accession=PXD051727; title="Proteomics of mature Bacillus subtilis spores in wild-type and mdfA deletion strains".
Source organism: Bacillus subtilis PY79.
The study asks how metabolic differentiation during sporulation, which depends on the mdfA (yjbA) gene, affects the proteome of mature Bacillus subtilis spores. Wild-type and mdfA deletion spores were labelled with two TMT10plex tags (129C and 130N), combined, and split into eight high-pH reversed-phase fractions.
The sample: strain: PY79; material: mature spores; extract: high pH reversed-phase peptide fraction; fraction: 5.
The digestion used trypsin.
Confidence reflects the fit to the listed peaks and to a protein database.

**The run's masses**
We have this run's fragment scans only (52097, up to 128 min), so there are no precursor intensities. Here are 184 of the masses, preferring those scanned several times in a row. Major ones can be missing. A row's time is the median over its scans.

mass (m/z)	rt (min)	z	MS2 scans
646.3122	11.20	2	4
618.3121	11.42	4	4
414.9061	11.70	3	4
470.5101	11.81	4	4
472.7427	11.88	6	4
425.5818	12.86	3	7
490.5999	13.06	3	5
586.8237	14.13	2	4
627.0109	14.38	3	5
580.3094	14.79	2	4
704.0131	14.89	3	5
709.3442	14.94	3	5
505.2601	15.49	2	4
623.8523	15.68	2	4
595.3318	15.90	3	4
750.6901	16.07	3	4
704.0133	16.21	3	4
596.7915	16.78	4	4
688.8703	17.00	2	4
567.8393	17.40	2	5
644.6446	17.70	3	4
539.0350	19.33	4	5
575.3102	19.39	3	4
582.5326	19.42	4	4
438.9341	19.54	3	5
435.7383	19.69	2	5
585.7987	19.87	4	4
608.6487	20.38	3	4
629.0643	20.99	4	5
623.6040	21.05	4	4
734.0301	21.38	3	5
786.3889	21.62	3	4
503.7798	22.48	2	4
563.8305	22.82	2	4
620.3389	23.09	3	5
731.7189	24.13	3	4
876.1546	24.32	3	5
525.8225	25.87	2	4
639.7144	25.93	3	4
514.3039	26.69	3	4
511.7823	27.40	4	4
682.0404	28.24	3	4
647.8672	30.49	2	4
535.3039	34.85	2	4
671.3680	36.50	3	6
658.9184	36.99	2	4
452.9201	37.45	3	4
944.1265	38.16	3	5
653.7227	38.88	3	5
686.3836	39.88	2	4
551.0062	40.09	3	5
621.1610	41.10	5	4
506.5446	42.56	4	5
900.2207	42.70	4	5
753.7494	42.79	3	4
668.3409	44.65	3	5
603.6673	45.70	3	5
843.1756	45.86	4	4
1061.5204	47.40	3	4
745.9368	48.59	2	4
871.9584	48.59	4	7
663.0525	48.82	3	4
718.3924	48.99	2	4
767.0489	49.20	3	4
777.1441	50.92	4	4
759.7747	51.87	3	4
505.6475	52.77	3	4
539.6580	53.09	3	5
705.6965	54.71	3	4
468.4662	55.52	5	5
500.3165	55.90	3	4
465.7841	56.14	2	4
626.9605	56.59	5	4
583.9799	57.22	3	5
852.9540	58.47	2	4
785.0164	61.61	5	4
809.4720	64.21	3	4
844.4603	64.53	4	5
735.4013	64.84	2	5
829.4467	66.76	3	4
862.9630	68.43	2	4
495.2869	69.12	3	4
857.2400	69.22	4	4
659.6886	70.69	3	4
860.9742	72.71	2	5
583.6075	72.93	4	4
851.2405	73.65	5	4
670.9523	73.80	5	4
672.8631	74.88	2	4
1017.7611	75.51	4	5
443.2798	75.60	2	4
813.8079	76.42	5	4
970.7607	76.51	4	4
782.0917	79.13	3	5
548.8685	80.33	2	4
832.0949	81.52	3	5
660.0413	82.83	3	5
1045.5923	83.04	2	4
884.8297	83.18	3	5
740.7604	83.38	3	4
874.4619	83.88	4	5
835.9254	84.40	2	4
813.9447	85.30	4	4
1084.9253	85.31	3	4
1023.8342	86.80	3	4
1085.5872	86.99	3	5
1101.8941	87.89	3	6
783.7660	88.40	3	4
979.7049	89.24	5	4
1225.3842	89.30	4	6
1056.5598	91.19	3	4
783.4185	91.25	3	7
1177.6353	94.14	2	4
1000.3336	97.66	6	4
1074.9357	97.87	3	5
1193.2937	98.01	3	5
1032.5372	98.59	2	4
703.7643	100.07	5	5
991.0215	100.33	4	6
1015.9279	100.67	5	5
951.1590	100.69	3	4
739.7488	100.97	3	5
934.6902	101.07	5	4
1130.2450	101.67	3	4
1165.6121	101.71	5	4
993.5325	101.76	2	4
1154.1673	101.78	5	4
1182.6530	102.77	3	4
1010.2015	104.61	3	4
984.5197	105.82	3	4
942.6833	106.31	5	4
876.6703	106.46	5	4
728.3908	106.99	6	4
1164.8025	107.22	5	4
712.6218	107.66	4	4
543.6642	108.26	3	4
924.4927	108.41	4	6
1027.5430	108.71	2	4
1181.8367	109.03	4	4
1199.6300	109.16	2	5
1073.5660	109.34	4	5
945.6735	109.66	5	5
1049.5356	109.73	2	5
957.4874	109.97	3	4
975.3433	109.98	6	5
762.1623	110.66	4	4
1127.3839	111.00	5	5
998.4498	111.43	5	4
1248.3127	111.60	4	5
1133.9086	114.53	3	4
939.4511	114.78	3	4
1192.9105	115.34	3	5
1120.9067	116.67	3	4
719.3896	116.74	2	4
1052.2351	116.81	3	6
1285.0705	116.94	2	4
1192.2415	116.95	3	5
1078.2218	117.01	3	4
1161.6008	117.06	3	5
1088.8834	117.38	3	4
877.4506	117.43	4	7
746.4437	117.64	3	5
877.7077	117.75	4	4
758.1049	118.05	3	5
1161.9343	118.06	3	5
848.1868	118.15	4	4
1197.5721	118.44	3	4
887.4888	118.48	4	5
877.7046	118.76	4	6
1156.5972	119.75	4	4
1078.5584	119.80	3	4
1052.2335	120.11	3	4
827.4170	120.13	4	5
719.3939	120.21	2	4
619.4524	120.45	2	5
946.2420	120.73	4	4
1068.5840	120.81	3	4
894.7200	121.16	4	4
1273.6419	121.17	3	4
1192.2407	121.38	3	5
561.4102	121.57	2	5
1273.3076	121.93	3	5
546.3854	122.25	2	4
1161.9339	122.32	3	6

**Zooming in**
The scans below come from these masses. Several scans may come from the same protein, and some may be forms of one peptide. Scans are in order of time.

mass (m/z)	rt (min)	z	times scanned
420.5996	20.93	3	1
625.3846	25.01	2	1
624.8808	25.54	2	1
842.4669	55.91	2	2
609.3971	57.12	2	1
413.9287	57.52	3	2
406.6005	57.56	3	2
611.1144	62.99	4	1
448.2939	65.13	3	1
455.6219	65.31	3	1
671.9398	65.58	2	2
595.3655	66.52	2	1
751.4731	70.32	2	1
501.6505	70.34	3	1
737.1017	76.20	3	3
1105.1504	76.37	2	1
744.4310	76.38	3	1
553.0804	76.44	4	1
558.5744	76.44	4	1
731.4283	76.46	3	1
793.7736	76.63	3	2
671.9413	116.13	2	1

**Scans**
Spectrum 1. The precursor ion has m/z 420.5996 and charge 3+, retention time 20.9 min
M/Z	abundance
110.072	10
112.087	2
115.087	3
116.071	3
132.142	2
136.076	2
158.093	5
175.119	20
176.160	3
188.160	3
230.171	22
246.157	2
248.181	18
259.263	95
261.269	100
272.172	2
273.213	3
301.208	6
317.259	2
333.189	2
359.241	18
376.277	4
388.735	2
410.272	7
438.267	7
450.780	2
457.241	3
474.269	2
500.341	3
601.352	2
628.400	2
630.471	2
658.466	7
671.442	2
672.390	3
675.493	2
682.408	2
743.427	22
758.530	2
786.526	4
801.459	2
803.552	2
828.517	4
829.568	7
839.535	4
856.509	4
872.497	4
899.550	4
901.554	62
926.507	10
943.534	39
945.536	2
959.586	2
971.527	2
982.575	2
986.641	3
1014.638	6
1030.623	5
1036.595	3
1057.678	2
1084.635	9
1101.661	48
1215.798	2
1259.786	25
Likeliest peptide: (tmt)-AK(tmt)QDLAR
Confidence: 0.99
Annotated peaks:
901.554 → b4
1259.786 → precursor
230.171 → tag ion
175.119 → y1
359.241 → y3
658.466 → b2
1014.638 → b5
301.208 → b1
158.093 → y1-NH3
786.526 → b3
457.241 → y4-NH3
273.213 → a1
986.641 → a5
630.471 → a2
112.087 → imm(R-NH3)
959.586 → y6
758.530 → a3
474.269 → y4
601.352 → int. K(tmt)QD
246.157 → y2

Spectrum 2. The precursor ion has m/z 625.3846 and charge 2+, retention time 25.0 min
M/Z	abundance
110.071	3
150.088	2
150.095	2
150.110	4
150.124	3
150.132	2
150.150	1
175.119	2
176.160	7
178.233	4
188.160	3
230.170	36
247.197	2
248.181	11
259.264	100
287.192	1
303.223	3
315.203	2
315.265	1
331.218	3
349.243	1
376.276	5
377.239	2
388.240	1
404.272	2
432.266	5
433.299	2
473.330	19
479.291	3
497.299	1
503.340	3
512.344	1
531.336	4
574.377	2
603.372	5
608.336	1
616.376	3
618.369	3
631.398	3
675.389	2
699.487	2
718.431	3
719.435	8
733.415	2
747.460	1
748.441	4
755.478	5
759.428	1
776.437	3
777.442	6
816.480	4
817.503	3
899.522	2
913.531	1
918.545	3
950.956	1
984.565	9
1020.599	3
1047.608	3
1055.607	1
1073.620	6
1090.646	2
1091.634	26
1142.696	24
Likeliest peptide: (tmt)-TTVSGTPK(tmt) with an M+1 precursor
Confidence: 0.99
Annotated peaks:
230.170 → tag ion
473.330 → y2
719.435 → y5 isotope
777.442 → b6 isotope
432.266 → b2
376.276 → y1
748.441 → a6
531.336 → b3
718.431 → y5
331.218 → b1
631.398 → y4
776.437 → b6
303.223 → a1
817.503 → y6
503.340 → a3
618.369 → b4
918.545 → y7
675.389 → b5
574.377 → y3
404.272 → a2

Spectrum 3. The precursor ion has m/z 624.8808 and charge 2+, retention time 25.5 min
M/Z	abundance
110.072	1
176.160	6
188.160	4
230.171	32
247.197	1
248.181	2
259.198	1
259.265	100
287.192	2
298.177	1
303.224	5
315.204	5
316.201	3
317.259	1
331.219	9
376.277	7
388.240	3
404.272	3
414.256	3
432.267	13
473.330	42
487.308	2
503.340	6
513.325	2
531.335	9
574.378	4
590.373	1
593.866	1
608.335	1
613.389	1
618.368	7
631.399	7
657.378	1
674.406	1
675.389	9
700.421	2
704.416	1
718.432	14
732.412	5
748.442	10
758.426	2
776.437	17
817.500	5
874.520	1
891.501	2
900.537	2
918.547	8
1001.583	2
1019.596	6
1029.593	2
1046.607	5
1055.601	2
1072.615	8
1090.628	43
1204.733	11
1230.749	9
Likeliest peptide: (tmt)-TTVSGTPK(tmt)
Confidence: 0.99
Annotated peaks:
473.330 → y2
230.171 → tag ion
776.437 → b6
718.432 → y5
432.267 → b2
748.442 → a6
331.219 → b1
675.389 → b5
531.335 → b3
918.547 → y7
631.399 → y4
618.368 → b4
376.277 → y1
503.340 → a3
817.500 → y6
303.224 → a1
574.378 → y3
404.272 → a2
316.201 → y4++
414.256 → b2-H2O
758.426 → b6-H2O
700.421 → y5-H2O
900.537 → y7-H2O
513.325 → b3-H2O
613.389 → y4-H2O
590.373 → a4
657.378 → b5-H2O

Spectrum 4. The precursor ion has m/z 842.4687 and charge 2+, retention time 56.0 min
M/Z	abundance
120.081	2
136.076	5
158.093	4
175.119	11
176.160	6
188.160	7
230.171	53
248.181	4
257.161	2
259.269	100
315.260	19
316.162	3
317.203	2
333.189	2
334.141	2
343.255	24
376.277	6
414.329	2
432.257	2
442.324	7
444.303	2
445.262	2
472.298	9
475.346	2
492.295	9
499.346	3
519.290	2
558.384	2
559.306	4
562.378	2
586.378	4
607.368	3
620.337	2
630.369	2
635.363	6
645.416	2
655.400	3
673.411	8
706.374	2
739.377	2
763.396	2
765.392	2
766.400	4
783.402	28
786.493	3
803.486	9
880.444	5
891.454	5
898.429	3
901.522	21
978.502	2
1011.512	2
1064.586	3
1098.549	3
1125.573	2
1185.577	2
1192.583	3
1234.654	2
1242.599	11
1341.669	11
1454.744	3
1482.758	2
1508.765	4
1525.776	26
Likeliest peptide: (tmt)-LVGSSIDYTSVGTR
Confidence: 0.90
Annotated peaks:
230.171 → tag ion
783.402 → y7
343.255 → b1
901.522 → b7
315.260 → a1
1242.599 → y12
175.119 → y1
1341.669 → y13
673.411 → b5
442.324 → b2
136.076 → imm(Y)
586.378 → b4
158.093 → y1-NH3
316.162 → y3-NH3
1098.549 → y10
786.493 → b6
499.346 → b3
1064.586 → b8
655.400 → b5-H2O
898.429 → y8
1185.577 → y11
1234.654 → b10-H2O
414.329 → a2
620.337 → y6
333.189 → y3
1011.512 → y9
432.257 → y4
519.290 → y5
645.416 → a5
765.392 → y7-H2O
558.384 → a4

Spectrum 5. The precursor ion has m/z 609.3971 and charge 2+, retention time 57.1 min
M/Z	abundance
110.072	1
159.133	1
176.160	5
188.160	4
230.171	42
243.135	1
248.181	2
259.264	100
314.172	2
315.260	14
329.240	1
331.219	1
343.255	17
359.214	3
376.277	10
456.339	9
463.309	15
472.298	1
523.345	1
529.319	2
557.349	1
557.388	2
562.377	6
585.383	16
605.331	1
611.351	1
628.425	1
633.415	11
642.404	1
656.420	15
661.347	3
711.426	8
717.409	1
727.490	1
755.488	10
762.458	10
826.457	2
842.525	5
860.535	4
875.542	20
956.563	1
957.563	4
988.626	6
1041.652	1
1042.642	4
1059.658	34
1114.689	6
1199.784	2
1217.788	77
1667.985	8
Likeliest peptide: (tmt)-ILEAVSK(tmt)
Confidence: 0.99
Annotated peaks:
1217.788 → precursor
230.171 → tag ion
875.542 → y6
343.255 → b1
585.383 → b3
463.309 → y2
656.420 → b4
315.260 → a1
633.415 → y4
376.277 → y1
762.458 → y5
755.488 → b5
456.339 → b2
562.377 → y3
842.525 → b6
557.388 → a3
314.172 → int. LEA
628.425 → a4
727.490 → a5

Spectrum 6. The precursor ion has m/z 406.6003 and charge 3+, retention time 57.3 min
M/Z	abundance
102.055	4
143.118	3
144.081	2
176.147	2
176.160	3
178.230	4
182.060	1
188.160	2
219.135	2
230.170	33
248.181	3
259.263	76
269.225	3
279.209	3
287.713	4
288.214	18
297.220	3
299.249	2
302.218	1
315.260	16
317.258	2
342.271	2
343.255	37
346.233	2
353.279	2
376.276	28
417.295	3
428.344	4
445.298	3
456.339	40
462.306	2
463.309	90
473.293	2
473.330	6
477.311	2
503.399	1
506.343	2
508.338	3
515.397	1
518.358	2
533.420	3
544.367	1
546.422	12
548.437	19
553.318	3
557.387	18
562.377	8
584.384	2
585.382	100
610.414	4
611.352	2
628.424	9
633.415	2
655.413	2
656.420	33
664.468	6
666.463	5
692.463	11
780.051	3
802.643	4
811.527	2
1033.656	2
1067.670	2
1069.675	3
The same neutral mass as scan 5, in a different charge state and at about the same time. The peaks in common include scan 5's b1, b2, b3, b4, y1, y2, y3 and y4.
Likeliest peptide: (tmt)-ILEAVSK(tmt)
Confidence: 0.99
Annotated peaks:
585.382 → b3
463.309 → y2
456.339 → b2
343.255 → b1
656.420 → b4
230.170 → tag ion
376.276 → y1
557.387 → a3
315.260 → a1
628.424 → a4
562.377 → y3
428.344 → a2
102.055 → imm(E)
445.298 → y2-H2O
633.415 → y4
544.367 → y3-H2O

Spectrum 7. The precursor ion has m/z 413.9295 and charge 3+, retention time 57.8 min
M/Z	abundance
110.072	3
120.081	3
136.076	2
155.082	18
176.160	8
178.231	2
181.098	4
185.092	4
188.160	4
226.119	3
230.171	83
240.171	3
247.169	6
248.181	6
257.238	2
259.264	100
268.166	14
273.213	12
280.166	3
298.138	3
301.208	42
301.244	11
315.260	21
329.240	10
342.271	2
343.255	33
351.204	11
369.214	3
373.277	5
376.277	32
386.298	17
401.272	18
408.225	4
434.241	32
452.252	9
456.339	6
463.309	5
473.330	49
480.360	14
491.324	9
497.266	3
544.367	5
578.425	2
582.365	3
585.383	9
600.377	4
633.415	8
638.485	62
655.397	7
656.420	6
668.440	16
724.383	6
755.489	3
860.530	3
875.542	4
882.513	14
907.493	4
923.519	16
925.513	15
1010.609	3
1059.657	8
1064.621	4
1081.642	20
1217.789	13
Likeliest peptide: unassigned

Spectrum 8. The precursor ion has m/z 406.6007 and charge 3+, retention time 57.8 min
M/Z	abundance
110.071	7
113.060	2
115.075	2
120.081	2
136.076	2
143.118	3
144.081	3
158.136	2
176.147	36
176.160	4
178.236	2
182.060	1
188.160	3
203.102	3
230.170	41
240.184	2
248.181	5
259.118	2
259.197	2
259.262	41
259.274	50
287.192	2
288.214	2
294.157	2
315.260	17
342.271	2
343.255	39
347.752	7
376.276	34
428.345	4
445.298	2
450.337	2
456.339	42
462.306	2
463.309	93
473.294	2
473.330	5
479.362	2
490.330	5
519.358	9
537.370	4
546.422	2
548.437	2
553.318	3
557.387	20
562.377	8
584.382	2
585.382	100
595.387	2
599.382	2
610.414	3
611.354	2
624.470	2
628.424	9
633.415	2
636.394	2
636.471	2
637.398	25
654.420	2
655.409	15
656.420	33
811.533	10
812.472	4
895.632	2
Same neutral mass as scan 5, in a different charge state. Shared peaks include scan 5's b1, b2, b3, b4, y1, y2, y3 and y4.
Likeliest peptide: (tmt)-ILEAVSK(tmt)
Confidence: 0.99
Annotated peaks:
585.382 → b3
463.309 → y2
456.339 → b2
230.170 → tag ion
343.255 → b1
376.276 → y1
656.420 → b4
557.387 → a3
315.260 → a1
628.424 → a4
562.377 → y3
428.345 → a2
445.298 → y2-H2O
633.415 → y4

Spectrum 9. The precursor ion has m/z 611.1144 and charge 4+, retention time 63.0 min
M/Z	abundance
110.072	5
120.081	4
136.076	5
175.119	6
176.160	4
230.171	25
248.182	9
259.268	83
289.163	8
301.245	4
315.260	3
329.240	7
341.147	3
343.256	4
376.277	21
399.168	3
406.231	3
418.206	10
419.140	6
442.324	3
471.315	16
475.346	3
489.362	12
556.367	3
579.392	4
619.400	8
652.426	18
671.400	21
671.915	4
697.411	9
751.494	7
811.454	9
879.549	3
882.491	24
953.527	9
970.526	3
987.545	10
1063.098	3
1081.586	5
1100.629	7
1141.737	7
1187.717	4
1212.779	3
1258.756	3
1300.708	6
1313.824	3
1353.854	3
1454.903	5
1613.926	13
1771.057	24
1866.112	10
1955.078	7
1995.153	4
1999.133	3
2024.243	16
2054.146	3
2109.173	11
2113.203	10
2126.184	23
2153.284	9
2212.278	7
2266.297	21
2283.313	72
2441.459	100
Likeliest peptide: (tmt)-VINDLK(tmt)AELPK(tmt)DENR
Confidence: 0.99
Annotated peaks:
230.171 → tag ion
1771.057 → y11
671.400 → b4
2024.243 → b12
2113.203 → y14
987.545 → y6
418.206 → y3
2153.284 → b13
289.163 → y2
1100.629 → y7
1141.737 → b6
329.240 → b1
1300.708 → y9
175.119 → y1
1454.903 → b9
301.245 → a1
442.324 → b2
970.526 → y6-NH3
1212.779 → b7
556.367 → b3
Likely co-fragmented peptide: (tmt)-LQPENAAQVYLK(tmt)/3 at m/z 611.36, with y1 376.277, b2 471.315, y2 489.362, y3 652.426, b4 697.411, y4 751.494, b5 811.454, y5 879.549, b6 882.491, b7 953.527, b8 1081.586

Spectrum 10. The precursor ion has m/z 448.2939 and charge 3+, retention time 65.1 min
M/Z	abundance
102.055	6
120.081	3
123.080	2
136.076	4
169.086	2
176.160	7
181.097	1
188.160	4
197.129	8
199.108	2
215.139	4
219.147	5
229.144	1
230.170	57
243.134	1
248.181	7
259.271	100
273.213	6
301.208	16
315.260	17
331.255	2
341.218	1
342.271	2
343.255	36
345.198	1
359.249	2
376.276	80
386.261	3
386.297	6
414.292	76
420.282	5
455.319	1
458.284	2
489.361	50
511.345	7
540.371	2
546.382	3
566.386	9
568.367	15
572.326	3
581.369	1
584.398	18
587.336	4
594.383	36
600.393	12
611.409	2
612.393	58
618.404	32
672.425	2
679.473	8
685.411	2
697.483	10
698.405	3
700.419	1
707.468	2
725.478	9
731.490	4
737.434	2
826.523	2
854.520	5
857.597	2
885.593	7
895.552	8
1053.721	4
Likeliest peptide: (tmt)-IAPTIELK(tmt)
Confidence: 0.99
Annotated peaks:
376.276 → y1
414.292 → b2
612.393 → b4
230.170 → tag ion
489.361 → y2
594.383 → b4-H2O
343.255 → b1
618.404 → y3
584.398 → a4
315.260 → a1
600.393 → y3-H2O
697.483 → a5
725.478 → b5
197.129 → int. TI-H2O
511.345 → b3
102.055 → imm(E)
386.297 → a2
854.520 → b6
215.139 → int. TI
731.490 → y4
707.468 → b5-H2O
359.249 → y1-NH3
199.108 → int. PT
826.523 → a6
243.134 → int. IE
181.097 → int. PT-H2O

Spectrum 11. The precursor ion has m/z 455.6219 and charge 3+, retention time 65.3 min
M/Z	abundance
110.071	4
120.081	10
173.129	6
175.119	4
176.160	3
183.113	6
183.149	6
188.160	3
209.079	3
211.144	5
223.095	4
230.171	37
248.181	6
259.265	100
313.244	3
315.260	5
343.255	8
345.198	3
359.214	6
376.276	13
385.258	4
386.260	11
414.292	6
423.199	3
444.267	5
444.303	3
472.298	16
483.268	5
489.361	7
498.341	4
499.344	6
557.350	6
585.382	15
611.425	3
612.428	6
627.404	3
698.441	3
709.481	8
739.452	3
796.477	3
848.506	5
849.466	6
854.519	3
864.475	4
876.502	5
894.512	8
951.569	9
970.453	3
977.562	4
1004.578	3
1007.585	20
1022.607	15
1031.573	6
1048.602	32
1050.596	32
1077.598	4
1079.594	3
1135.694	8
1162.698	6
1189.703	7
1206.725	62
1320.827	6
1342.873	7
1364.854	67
Likeliest peptide: (tmt)-IAPTIELK(tmt) plus a sodium ion in place of a proton (+21.982 Da), site not determined
Confidence: 0.30
Could also be: (tmt)-IAYALDLK(tmt) (prob. 0.05)
The evidence is split between these peptides.
Annotated peaks (first sequence):
1364.854 → precursor
230.171 → tag ion
1022.607 → y7
376.276 → y1
951.569 → y6
343.255 → b1
489.361 → y2
414.292 → b2
876.502 → b6
848.506 → a6
315.260 → a1
854.519 → y5

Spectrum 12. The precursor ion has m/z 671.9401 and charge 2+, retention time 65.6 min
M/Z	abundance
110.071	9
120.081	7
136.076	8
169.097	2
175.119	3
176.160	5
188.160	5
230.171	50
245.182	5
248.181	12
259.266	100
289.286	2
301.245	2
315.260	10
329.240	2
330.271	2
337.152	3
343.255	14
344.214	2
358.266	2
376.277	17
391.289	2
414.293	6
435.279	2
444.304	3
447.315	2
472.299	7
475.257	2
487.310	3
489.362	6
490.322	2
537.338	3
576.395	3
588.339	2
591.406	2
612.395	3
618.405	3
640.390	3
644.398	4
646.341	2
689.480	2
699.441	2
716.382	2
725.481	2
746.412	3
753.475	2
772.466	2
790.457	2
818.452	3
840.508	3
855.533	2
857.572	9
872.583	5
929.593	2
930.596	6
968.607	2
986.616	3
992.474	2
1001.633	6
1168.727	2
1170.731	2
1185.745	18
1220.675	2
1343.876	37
Same neutral mass as scan 10, at another charge. Recurring here: scan 10's b1, b2, b4, b5, y1, y2 and y3.
Likeliest peptide: (tmt)-IAPTIELK(tmt)
Confidence: 0.90
Annotated peaks:
230.171 → tag ion
376.277 → y1
343.255 → b1
315.260 → a1
414.293 → b2
489.362 → y2
612.395 → b4
618.405 → y3
929.593 → y6
725.481 → b5
358.266 → y1-H2O

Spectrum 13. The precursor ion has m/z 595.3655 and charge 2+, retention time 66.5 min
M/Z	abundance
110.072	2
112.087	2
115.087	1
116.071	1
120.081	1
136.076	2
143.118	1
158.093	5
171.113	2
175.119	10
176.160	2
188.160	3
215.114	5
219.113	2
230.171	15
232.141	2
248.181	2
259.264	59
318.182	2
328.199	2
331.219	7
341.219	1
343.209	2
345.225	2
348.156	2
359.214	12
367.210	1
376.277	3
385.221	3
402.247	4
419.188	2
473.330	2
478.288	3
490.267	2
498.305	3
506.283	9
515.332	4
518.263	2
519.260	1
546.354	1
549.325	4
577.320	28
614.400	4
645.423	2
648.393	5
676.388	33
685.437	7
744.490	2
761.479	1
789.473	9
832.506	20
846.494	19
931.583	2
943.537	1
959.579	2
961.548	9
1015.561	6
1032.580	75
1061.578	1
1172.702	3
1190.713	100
Likeliest peptide: (tmt)-QFAVIGLGR
Confidence: 0.90
Annotated peaks:
832.506 → y8
230.171 → tag ion
175.119 → y1
685.437 → y7
215.114 → y2-NH3
158.093 → y1-NH3
515.332 → y5
614.400 → y6
402.247 → y4
385.221 → y4-NH3
498.305 → y5-NH3
232.141 → y2
328.199 → y3-NH3
112.087 → imm(R-NH3)
345.225 → y3
120.081 → imm(F)

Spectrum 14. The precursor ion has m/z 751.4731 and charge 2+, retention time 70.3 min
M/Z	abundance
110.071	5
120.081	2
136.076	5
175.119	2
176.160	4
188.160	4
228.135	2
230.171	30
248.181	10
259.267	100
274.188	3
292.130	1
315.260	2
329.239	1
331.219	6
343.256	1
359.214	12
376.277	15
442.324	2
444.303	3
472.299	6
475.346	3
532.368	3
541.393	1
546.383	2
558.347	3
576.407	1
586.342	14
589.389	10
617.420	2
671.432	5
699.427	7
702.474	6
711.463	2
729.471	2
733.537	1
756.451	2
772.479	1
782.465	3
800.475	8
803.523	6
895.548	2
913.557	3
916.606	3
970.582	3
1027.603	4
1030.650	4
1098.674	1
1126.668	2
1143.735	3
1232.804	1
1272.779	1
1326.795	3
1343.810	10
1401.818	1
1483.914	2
Likeliest peptide: (tmt)-ELNLTLGGVK(tmt)
Confidence: 0.99
Annotated peaks:
230.171 → tag ion
376.277 → y1
586.342 → b3
359.214 → b1
589.389 → y4
800.475 → b5
699.427 → b4
803.523 → y6
472.299 → b2
702.474 → y5
331.219 → a1
671.432 → a4
1027.603 → b8
1030.650 → y8
782.465 → b5-H2O
1143.735 → y9
475.346 → y2
444.303 → a2
532.368 → y3
916.606 → y7
558.347 → a3
970.582 → b7
913.557 → b6
1126.668 → b9
895.548 → b6-H2O
228.135 → int. LGG
772.479 → a5
1098.674 → a9

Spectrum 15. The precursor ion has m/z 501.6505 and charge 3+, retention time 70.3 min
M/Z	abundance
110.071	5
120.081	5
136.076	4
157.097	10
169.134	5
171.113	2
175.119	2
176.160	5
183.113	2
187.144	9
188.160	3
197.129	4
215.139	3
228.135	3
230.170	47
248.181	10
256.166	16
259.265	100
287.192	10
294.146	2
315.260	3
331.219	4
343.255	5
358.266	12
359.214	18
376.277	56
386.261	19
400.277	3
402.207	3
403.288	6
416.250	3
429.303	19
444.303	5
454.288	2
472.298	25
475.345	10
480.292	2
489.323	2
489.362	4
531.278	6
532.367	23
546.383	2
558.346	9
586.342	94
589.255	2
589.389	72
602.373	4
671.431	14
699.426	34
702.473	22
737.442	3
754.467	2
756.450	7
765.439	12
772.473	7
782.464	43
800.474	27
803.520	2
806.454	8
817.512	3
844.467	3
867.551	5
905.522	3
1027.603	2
Likeliest peptide: (tmt)-ELNLTLGGVK(tmt) with an M+1 precursor
Confidence: 0.99
Annotated peaks:
586.342 → b3
589.389 → y4
376.277 → y1
230.170 → tag ion
782.464 → b5-H2O
699.426 → b4
800.474 → b5
472.298 → b2
532.367 → y3
702.473 → y5
359.214 → b1
671.431 → a4
358.266 → y1-H2O
475.345 → y2
157.097 → int. GV
558.346 → a3
187.144 → int. LT-CO
444.303 → a2
331.219 → a1
197.129 → int. LT-H2O
215.139 → int. LT
228.135 → int. LN
803.520 → y6
171.113 → int. LG
454.288 → b2-H2O
1027.603 → b8

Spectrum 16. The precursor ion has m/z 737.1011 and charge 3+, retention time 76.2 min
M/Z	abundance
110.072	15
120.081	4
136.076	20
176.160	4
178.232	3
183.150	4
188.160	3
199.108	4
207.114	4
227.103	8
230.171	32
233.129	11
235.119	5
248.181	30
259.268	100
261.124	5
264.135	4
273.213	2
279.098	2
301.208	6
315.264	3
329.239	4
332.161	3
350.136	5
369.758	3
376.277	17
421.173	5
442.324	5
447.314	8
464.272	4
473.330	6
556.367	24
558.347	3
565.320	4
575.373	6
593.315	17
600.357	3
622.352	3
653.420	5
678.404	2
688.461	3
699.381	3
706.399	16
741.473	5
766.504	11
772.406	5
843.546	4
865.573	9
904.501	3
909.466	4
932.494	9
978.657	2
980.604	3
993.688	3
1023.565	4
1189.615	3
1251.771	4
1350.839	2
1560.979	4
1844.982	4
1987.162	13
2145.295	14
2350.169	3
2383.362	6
Likeliest peptide: (tmt)-VLNPIVIGNENEIQAK(tmt)
Confidence: 0.99
Annotated peaks:
230.171 → tag ion
556.367 → b3
376.277 → y1
766.504 → b5
865.573 → b6
447.314 → y2
575.373 → y3
653.420 → b4
442.324 → b2
329.239 → b1
688.461 → y4
558.347 → y3-NH3
978.657 → b7

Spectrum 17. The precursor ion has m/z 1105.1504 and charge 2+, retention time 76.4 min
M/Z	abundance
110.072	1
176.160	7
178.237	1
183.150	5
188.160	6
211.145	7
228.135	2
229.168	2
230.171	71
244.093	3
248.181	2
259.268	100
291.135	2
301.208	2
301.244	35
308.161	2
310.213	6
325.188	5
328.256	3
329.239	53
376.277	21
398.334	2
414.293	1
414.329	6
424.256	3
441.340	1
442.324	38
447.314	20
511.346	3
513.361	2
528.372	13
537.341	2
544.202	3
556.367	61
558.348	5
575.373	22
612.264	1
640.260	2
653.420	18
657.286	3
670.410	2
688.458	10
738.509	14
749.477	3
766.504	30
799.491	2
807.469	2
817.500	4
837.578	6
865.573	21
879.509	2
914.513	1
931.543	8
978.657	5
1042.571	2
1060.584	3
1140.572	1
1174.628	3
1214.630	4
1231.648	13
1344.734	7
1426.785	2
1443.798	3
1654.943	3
The same neutral mass as scan 16, in a different charge state and at about the same time. Recurring here: scan 16's b4, b5, b6, b7, y1, y2, y3 and y4.
Likeliest peptide: (tmt)-VLNPIVIGNENEIQAK(tmt)
Confidence: 0.99
Annotated peaks:
230.171 → tag ion
556.367 → b3
329.239 → b1
442.324 → b2
301.244 → a1
766.504 → b5
575.373 → y3
865.573 → b6
376.277 → y1
447.314 → y2
653.420 → b4
738.509 → a5
528.372 → a3
1231.648 → y9
688.458 → y4
931.543 → y6
211.145 → int. PI
1344.734 → y10
310.213 → int. PIV
414.329 → a2
837.578 → a6
558.348 → y3-NH3
183.150 → int. PI-CO
325.188 → int. LNP
978.657 → b7
1214.630 → y9-NH3
817.500 → y5
1443.798 → y11
1060.584 → y7
1174.628 → y8
244.093 → int. NE
749.477 → b5-NH3
424.256 → int. NPIV
228.135 → int. LN
1042.571 → y7-H2O
1426.785 → y11-NH3
799.491 → y5-H2O
914.513 → y6-NH3

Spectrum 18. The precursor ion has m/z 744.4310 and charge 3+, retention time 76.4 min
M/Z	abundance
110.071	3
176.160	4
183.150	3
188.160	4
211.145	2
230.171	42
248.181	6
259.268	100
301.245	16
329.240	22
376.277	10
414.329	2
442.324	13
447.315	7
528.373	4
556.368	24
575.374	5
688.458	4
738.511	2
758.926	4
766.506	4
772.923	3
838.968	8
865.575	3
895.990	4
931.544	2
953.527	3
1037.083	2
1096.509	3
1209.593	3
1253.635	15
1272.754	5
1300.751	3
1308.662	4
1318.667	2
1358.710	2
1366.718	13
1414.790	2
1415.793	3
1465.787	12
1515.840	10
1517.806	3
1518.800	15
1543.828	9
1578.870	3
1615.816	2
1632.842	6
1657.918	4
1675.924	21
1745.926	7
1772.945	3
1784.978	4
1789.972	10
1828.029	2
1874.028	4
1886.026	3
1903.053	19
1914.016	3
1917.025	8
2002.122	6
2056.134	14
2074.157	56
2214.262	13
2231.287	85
Compared with scan 17, this peptide measures about 21.98 Da heavier. The peaks in common include scan 17's b3, b5, b6, y1, y2, y3, y4 and y6. Moved by the same mass: scan 17's y9 to 1253.635, y10 to 1366.718, y11 to 1465.787.
Likeliest peptide: (tmt)-VLNPIVIGNENEIQAK(tmt) and a sodium ion in place of a proton (+21.982 Da), position not fixed by the fragments
Confidence: 0.90
Annotated peaks:
2231.287 → precursor
230.171 → tag ion
556.368 → b3
329.240 → b1
1675.924 → y13
1903.053 → y15
301.245 → a1
1253.635 → y9
1366.718 → y10
442.324 → b2
1465.787 → y11
376.277 → y1
1515.840 → a12
1789.972 → y14
1543.828 → b12
447.315 → y2
575.374 → y3
1272.754 → a10
1784.978 → b14
688.458 → y4
766.506 → b5
1657.918 → y13-H2O
528.373 → a3
1300.751 → b10
865.575 → b6
1415.793 → b11 isotope
1772.945 → y14-NH3
1886.026 → y15-NH3
1578.870 → y12
1414.790 → b11
738.511 → a5
931.544 → y6
414.329 → a2

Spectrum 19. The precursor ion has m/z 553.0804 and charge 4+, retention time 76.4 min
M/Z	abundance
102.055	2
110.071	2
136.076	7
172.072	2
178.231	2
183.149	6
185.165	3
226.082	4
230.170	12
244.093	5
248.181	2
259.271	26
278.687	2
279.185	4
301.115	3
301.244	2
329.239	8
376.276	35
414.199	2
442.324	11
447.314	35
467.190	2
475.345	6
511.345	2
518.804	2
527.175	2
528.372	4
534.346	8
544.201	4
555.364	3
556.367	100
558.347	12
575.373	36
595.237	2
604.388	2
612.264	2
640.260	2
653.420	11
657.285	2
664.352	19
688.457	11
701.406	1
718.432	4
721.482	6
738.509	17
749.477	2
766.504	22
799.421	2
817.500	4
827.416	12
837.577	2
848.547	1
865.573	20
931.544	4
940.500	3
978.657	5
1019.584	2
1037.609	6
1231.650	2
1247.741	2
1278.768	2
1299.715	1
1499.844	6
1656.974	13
Same neutral mass as scan 17, at another charge and at about the same time. Shared peaks include that scan's b7, y1, y2, y3, y4, y5, y6 and y9.
Likeliest peptide: (tmt)-VLNPIVIGNENEIQAK(tmt)
Confidence: 0.99
Annotated peaks:
556.367 → b3
575.373 → y3
376.276 → y1
447.314 → y2
766.504 → b5
865.573 → b6
664.352 → y10-NH3++
738.509 → a5
230.170 → tag ion
558.347 → y3-NH3
653.420 → b4
688.457 → y4
442.324 → b2
329.239 → b1
244.093 → int. NE
978.657 → b7
931.544 → y6
226.082 → int. NE-H2O
528.372 → a3
817.500 → y5
301.115 → int. GNE
102.055 → imm(E)
301.244 → a1
414.199 → int. IGNE
1231.650 → y9
1278.768 → b10
837.577 → a6
172.072 → int. GN
749.477 → b5-NH3
848.547 → b6-NH3

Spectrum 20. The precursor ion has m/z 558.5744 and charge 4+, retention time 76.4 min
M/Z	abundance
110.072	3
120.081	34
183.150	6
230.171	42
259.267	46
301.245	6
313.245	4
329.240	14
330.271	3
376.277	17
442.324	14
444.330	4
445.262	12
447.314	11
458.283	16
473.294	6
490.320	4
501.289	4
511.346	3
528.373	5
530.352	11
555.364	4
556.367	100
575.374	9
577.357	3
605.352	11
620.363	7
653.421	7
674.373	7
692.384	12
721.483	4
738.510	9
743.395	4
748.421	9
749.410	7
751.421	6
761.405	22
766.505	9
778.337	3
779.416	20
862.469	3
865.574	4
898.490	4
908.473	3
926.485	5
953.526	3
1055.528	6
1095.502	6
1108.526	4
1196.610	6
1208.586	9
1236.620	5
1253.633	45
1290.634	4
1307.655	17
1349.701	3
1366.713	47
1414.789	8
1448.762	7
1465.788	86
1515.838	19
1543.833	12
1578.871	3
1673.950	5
Same neutral mass as scan 18, at another charge and at about the same time. Recurring here: that scan's b12, y1, y2, y3, y9, y10, y11 and y12.
Likeliest peptide: (tmt)-VLNPIVIGNENEIQAK(tmt) plus a sodium ion in place of a proton (+21.982 Da), site not determined
Confidence: 0.90
Annotated peaks:
556.367 → b3
1465.788 → y11
1366.713 → y10
1253.633 → y9
230.171 → tag ion
1515.838 → a12
376.277 → y1
329.240 → b1
442.324 → b2
1543.833 → b12
447.314 → y2
575.374 → y3
738.510 → a5
766.505 → b5
1414.789 → b11
1448.762 → y11-NH3
653.421 → b4
301.245 → a1
1196.610 → y8
528.373 → a3
865.574 → b6
1349.701 → y10-NH3
1578.871 → y12

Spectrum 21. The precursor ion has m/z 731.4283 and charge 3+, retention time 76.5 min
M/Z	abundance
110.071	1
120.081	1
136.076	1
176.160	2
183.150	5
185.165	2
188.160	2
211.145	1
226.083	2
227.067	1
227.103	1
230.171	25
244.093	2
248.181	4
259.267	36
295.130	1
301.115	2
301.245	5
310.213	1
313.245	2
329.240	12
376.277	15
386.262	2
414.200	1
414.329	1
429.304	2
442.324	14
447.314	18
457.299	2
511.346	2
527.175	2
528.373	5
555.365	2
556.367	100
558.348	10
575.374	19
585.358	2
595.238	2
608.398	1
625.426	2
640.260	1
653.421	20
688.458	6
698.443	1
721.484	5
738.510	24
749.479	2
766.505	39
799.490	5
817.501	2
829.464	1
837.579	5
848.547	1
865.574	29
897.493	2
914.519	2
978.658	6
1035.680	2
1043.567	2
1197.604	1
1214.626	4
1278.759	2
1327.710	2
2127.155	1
Relative to scan 16, this peptide measures about 17.02 Da lighter. Recurring here: scan 16's b4, b5, b6, b7, y1, y2, y3 and y4.
Likeliest peptide: (tmt)-VLNPIVIGNEN(-nh3)EIQAK(tmt)
Confidence: 0.90
Annotated peaks:
556.367 → b3
766.505 → b5
865.574 → b6
230.171 → tag ion
738.510 → a5
653.421 → b4
575.374 → y3
447.314 → y2
376.277 → y1
442.324 → b2
329.240 → b1
558.348 → y3-NH3
978.658 → b7
688.458 → y4
799.490 → y5-H2O
301.245 → a1
837.579 → a6
183.150 → int. PI-CO
528.373 → a3
1214.626 → y9
914.519 → y6
244.093 → int. NE
1035.680 → b8
817.501 → y5
897.493 → y6-NH3
301.115 → int. GNE
1327.710 → y10
226.083 → int. NE-H2O
1278.759 → b10
749.479 → b5-NH3
429.304 → y2-H2O
625.426 → a4
1043.567 → y7
227.067 → int. EN(-nh3)
211.145 → int. PI
310.213 → int. PIV
1197.604 → y9-NH3
414.329 → a2
414.200 → int. IGNE
848.547 → b6-NH3

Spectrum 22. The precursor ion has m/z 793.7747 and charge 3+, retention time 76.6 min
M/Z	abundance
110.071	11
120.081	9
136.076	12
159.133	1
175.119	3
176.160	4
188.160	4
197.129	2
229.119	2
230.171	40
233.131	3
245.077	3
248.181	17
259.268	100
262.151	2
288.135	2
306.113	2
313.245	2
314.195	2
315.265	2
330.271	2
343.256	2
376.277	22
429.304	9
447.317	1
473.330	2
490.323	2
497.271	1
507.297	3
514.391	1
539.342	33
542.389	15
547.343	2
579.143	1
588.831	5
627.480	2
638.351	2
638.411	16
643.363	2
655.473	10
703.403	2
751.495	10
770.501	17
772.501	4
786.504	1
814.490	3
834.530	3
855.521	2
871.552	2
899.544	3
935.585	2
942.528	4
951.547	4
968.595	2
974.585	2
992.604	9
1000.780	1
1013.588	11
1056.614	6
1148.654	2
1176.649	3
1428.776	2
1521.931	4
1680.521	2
Likeliest peptide: K(tmt)ALLDENYFGTM(ox)LVYK(tmt)
Confidence: 0.98
Annotated peaks:
230.171 → tag ion
539.342 → y2
376.277 → y1
770.501 → b5
638.411 → y3
542.389 → b3
136.076 → imm(Y)
1013.588 → b7
751.495 → y4
655.473 → b4
120.081 → imm(F)
429.304 → b2
992.604 → y7-CH4SO
588.831 → b8++
899.544 → b6
834.530 → y5-CH4SO
245.077 → int. DE
1176.649 → b8
507.297 → b7++
1148.654 → a8
229.119 → int. LD
306.113 → int. GTM(ox)
627.480 → a4
935.585 → y6-CH4SO
330.271 → a1
871.552 → a6
514.391 → a3

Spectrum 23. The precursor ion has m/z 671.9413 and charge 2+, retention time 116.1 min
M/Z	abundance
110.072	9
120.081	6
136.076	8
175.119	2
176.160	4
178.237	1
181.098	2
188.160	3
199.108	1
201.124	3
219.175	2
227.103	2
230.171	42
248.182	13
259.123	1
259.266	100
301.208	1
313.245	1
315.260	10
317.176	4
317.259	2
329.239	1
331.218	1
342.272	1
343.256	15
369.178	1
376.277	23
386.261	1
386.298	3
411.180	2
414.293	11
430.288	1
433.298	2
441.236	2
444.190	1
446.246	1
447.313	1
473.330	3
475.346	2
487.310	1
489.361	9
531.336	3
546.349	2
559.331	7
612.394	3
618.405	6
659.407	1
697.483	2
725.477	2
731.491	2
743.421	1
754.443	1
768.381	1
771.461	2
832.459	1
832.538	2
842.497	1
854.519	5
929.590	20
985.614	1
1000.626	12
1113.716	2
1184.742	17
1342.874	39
Same precursor as scan 12, but 50 min later. The peaks in common include that scan's b1, b2, b4, b5, y1, y2, y3 and y6.
Likeliest peptide: (tmt)-IAPTIELK(tmt)
Confidence: 0.99
Annotated peaks:
230.171 → tag ion
1342.874 → precursor
376.277 → y1
929.590 → y6
343.256 → b1
1000.626 → y7
414.293 → b2
315.260 → a1
489.361 → y2
618.405 → y3
854.519 → b6
386.298 → a2
612.394 → b4
832.538 → y5
725.477 → b5
731.491 → y4
441.236 → int. PTIE
697.483 → a5

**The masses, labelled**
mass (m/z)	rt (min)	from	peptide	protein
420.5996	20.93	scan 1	(tmt)-AK(tmt)QDLAR	KRT6A of Homo sapiens (or a close relative), a contaminant
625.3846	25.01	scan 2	(tmt)-TTVSGTPK(tmt) with an M+1 precursor	yfmC
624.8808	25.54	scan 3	(tmt)-TTVSGTPK(tmt)	yfmC
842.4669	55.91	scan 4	(tmt)-LVGSSIDYTSVGTR	yfmC
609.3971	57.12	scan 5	(tmt)-ILEAVSK(tmt)	pta
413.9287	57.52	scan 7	unlabelled	-
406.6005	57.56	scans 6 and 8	(tmt)-ILEAVSK(tmt)	pta
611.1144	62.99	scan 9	(tmt)-VINDLK(tmt)AELPK(tmt)DENR	yfmC
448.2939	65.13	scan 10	(tmt)-IAPTIELK(tmt)	yfmC
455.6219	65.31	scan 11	(tmt)-IAPTIELK(tmt) with a sodium ion in place of a proton (+21.982 Da); the site is not settled (only a guess)	yfmC, if the peptide is right
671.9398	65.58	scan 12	(tmt)-IAPTIELK(tmt)	yfmC
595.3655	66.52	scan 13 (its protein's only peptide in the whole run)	(tmt)-QFAVIGLGR	ktrA (rests on one peptide)
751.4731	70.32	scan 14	(tmt)-ELNLTLGGVK(tmt)	pta
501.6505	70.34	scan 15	(tmt)-ELNLTLGGVK(tmt) with an M+1 precursor	pta
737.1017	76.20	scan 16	(tmt)-VLNPIVIGNENEIQAK(tmt)	pta
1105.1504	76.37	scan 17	(tmt)-VLNPIVIGNENEIQAK(tmt)	pta
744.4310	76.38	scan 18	(tmt)-VLNPIVIGNENEIQAK(tmt) with a sodium ion in place of a proton (+21.982 Da); the site is not settled	pta
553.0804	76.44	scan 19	(tmt)-VLNPIVIGNENEIQAK(tmt)	pta
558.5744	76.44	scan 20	(tmt)-VLNPIVIGNENEIQAK(tmt) and a sodium ion in place of a proton (+21.982 Da), position not fixed by the fragments	pta
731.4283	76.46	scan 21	(tmt)-VLNPIVIGNEN(-nh3)EIQAK(tmt)	pta
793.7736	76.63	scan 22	K(tmt)ALLDENYFGTM(ox)LVYK(tmt)	pta
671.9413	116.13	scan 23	(tmt)-IAPTIELK(tmt)	yfmC

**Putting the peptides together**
- Scans 2, 3, 4, 9, 10, 12 and 23: 4 peptides of Fe(3+)-citrate-binding protein YfmC (yfmC, O34348). These scans cover residues 52-59, 94-107, 140-147 and 183-197 of its 315 residues. Scan 11 may belong here too.
- Scans 5, 6, 8, 14, 15, 16, 17, 18, 19, 20, 21 and 22: 4 peptides of Phosphate acetyltransferase (pta, P39646). These scans cover residues 29-35, 41-56, 59-68 and 100-115 of its 323 residues.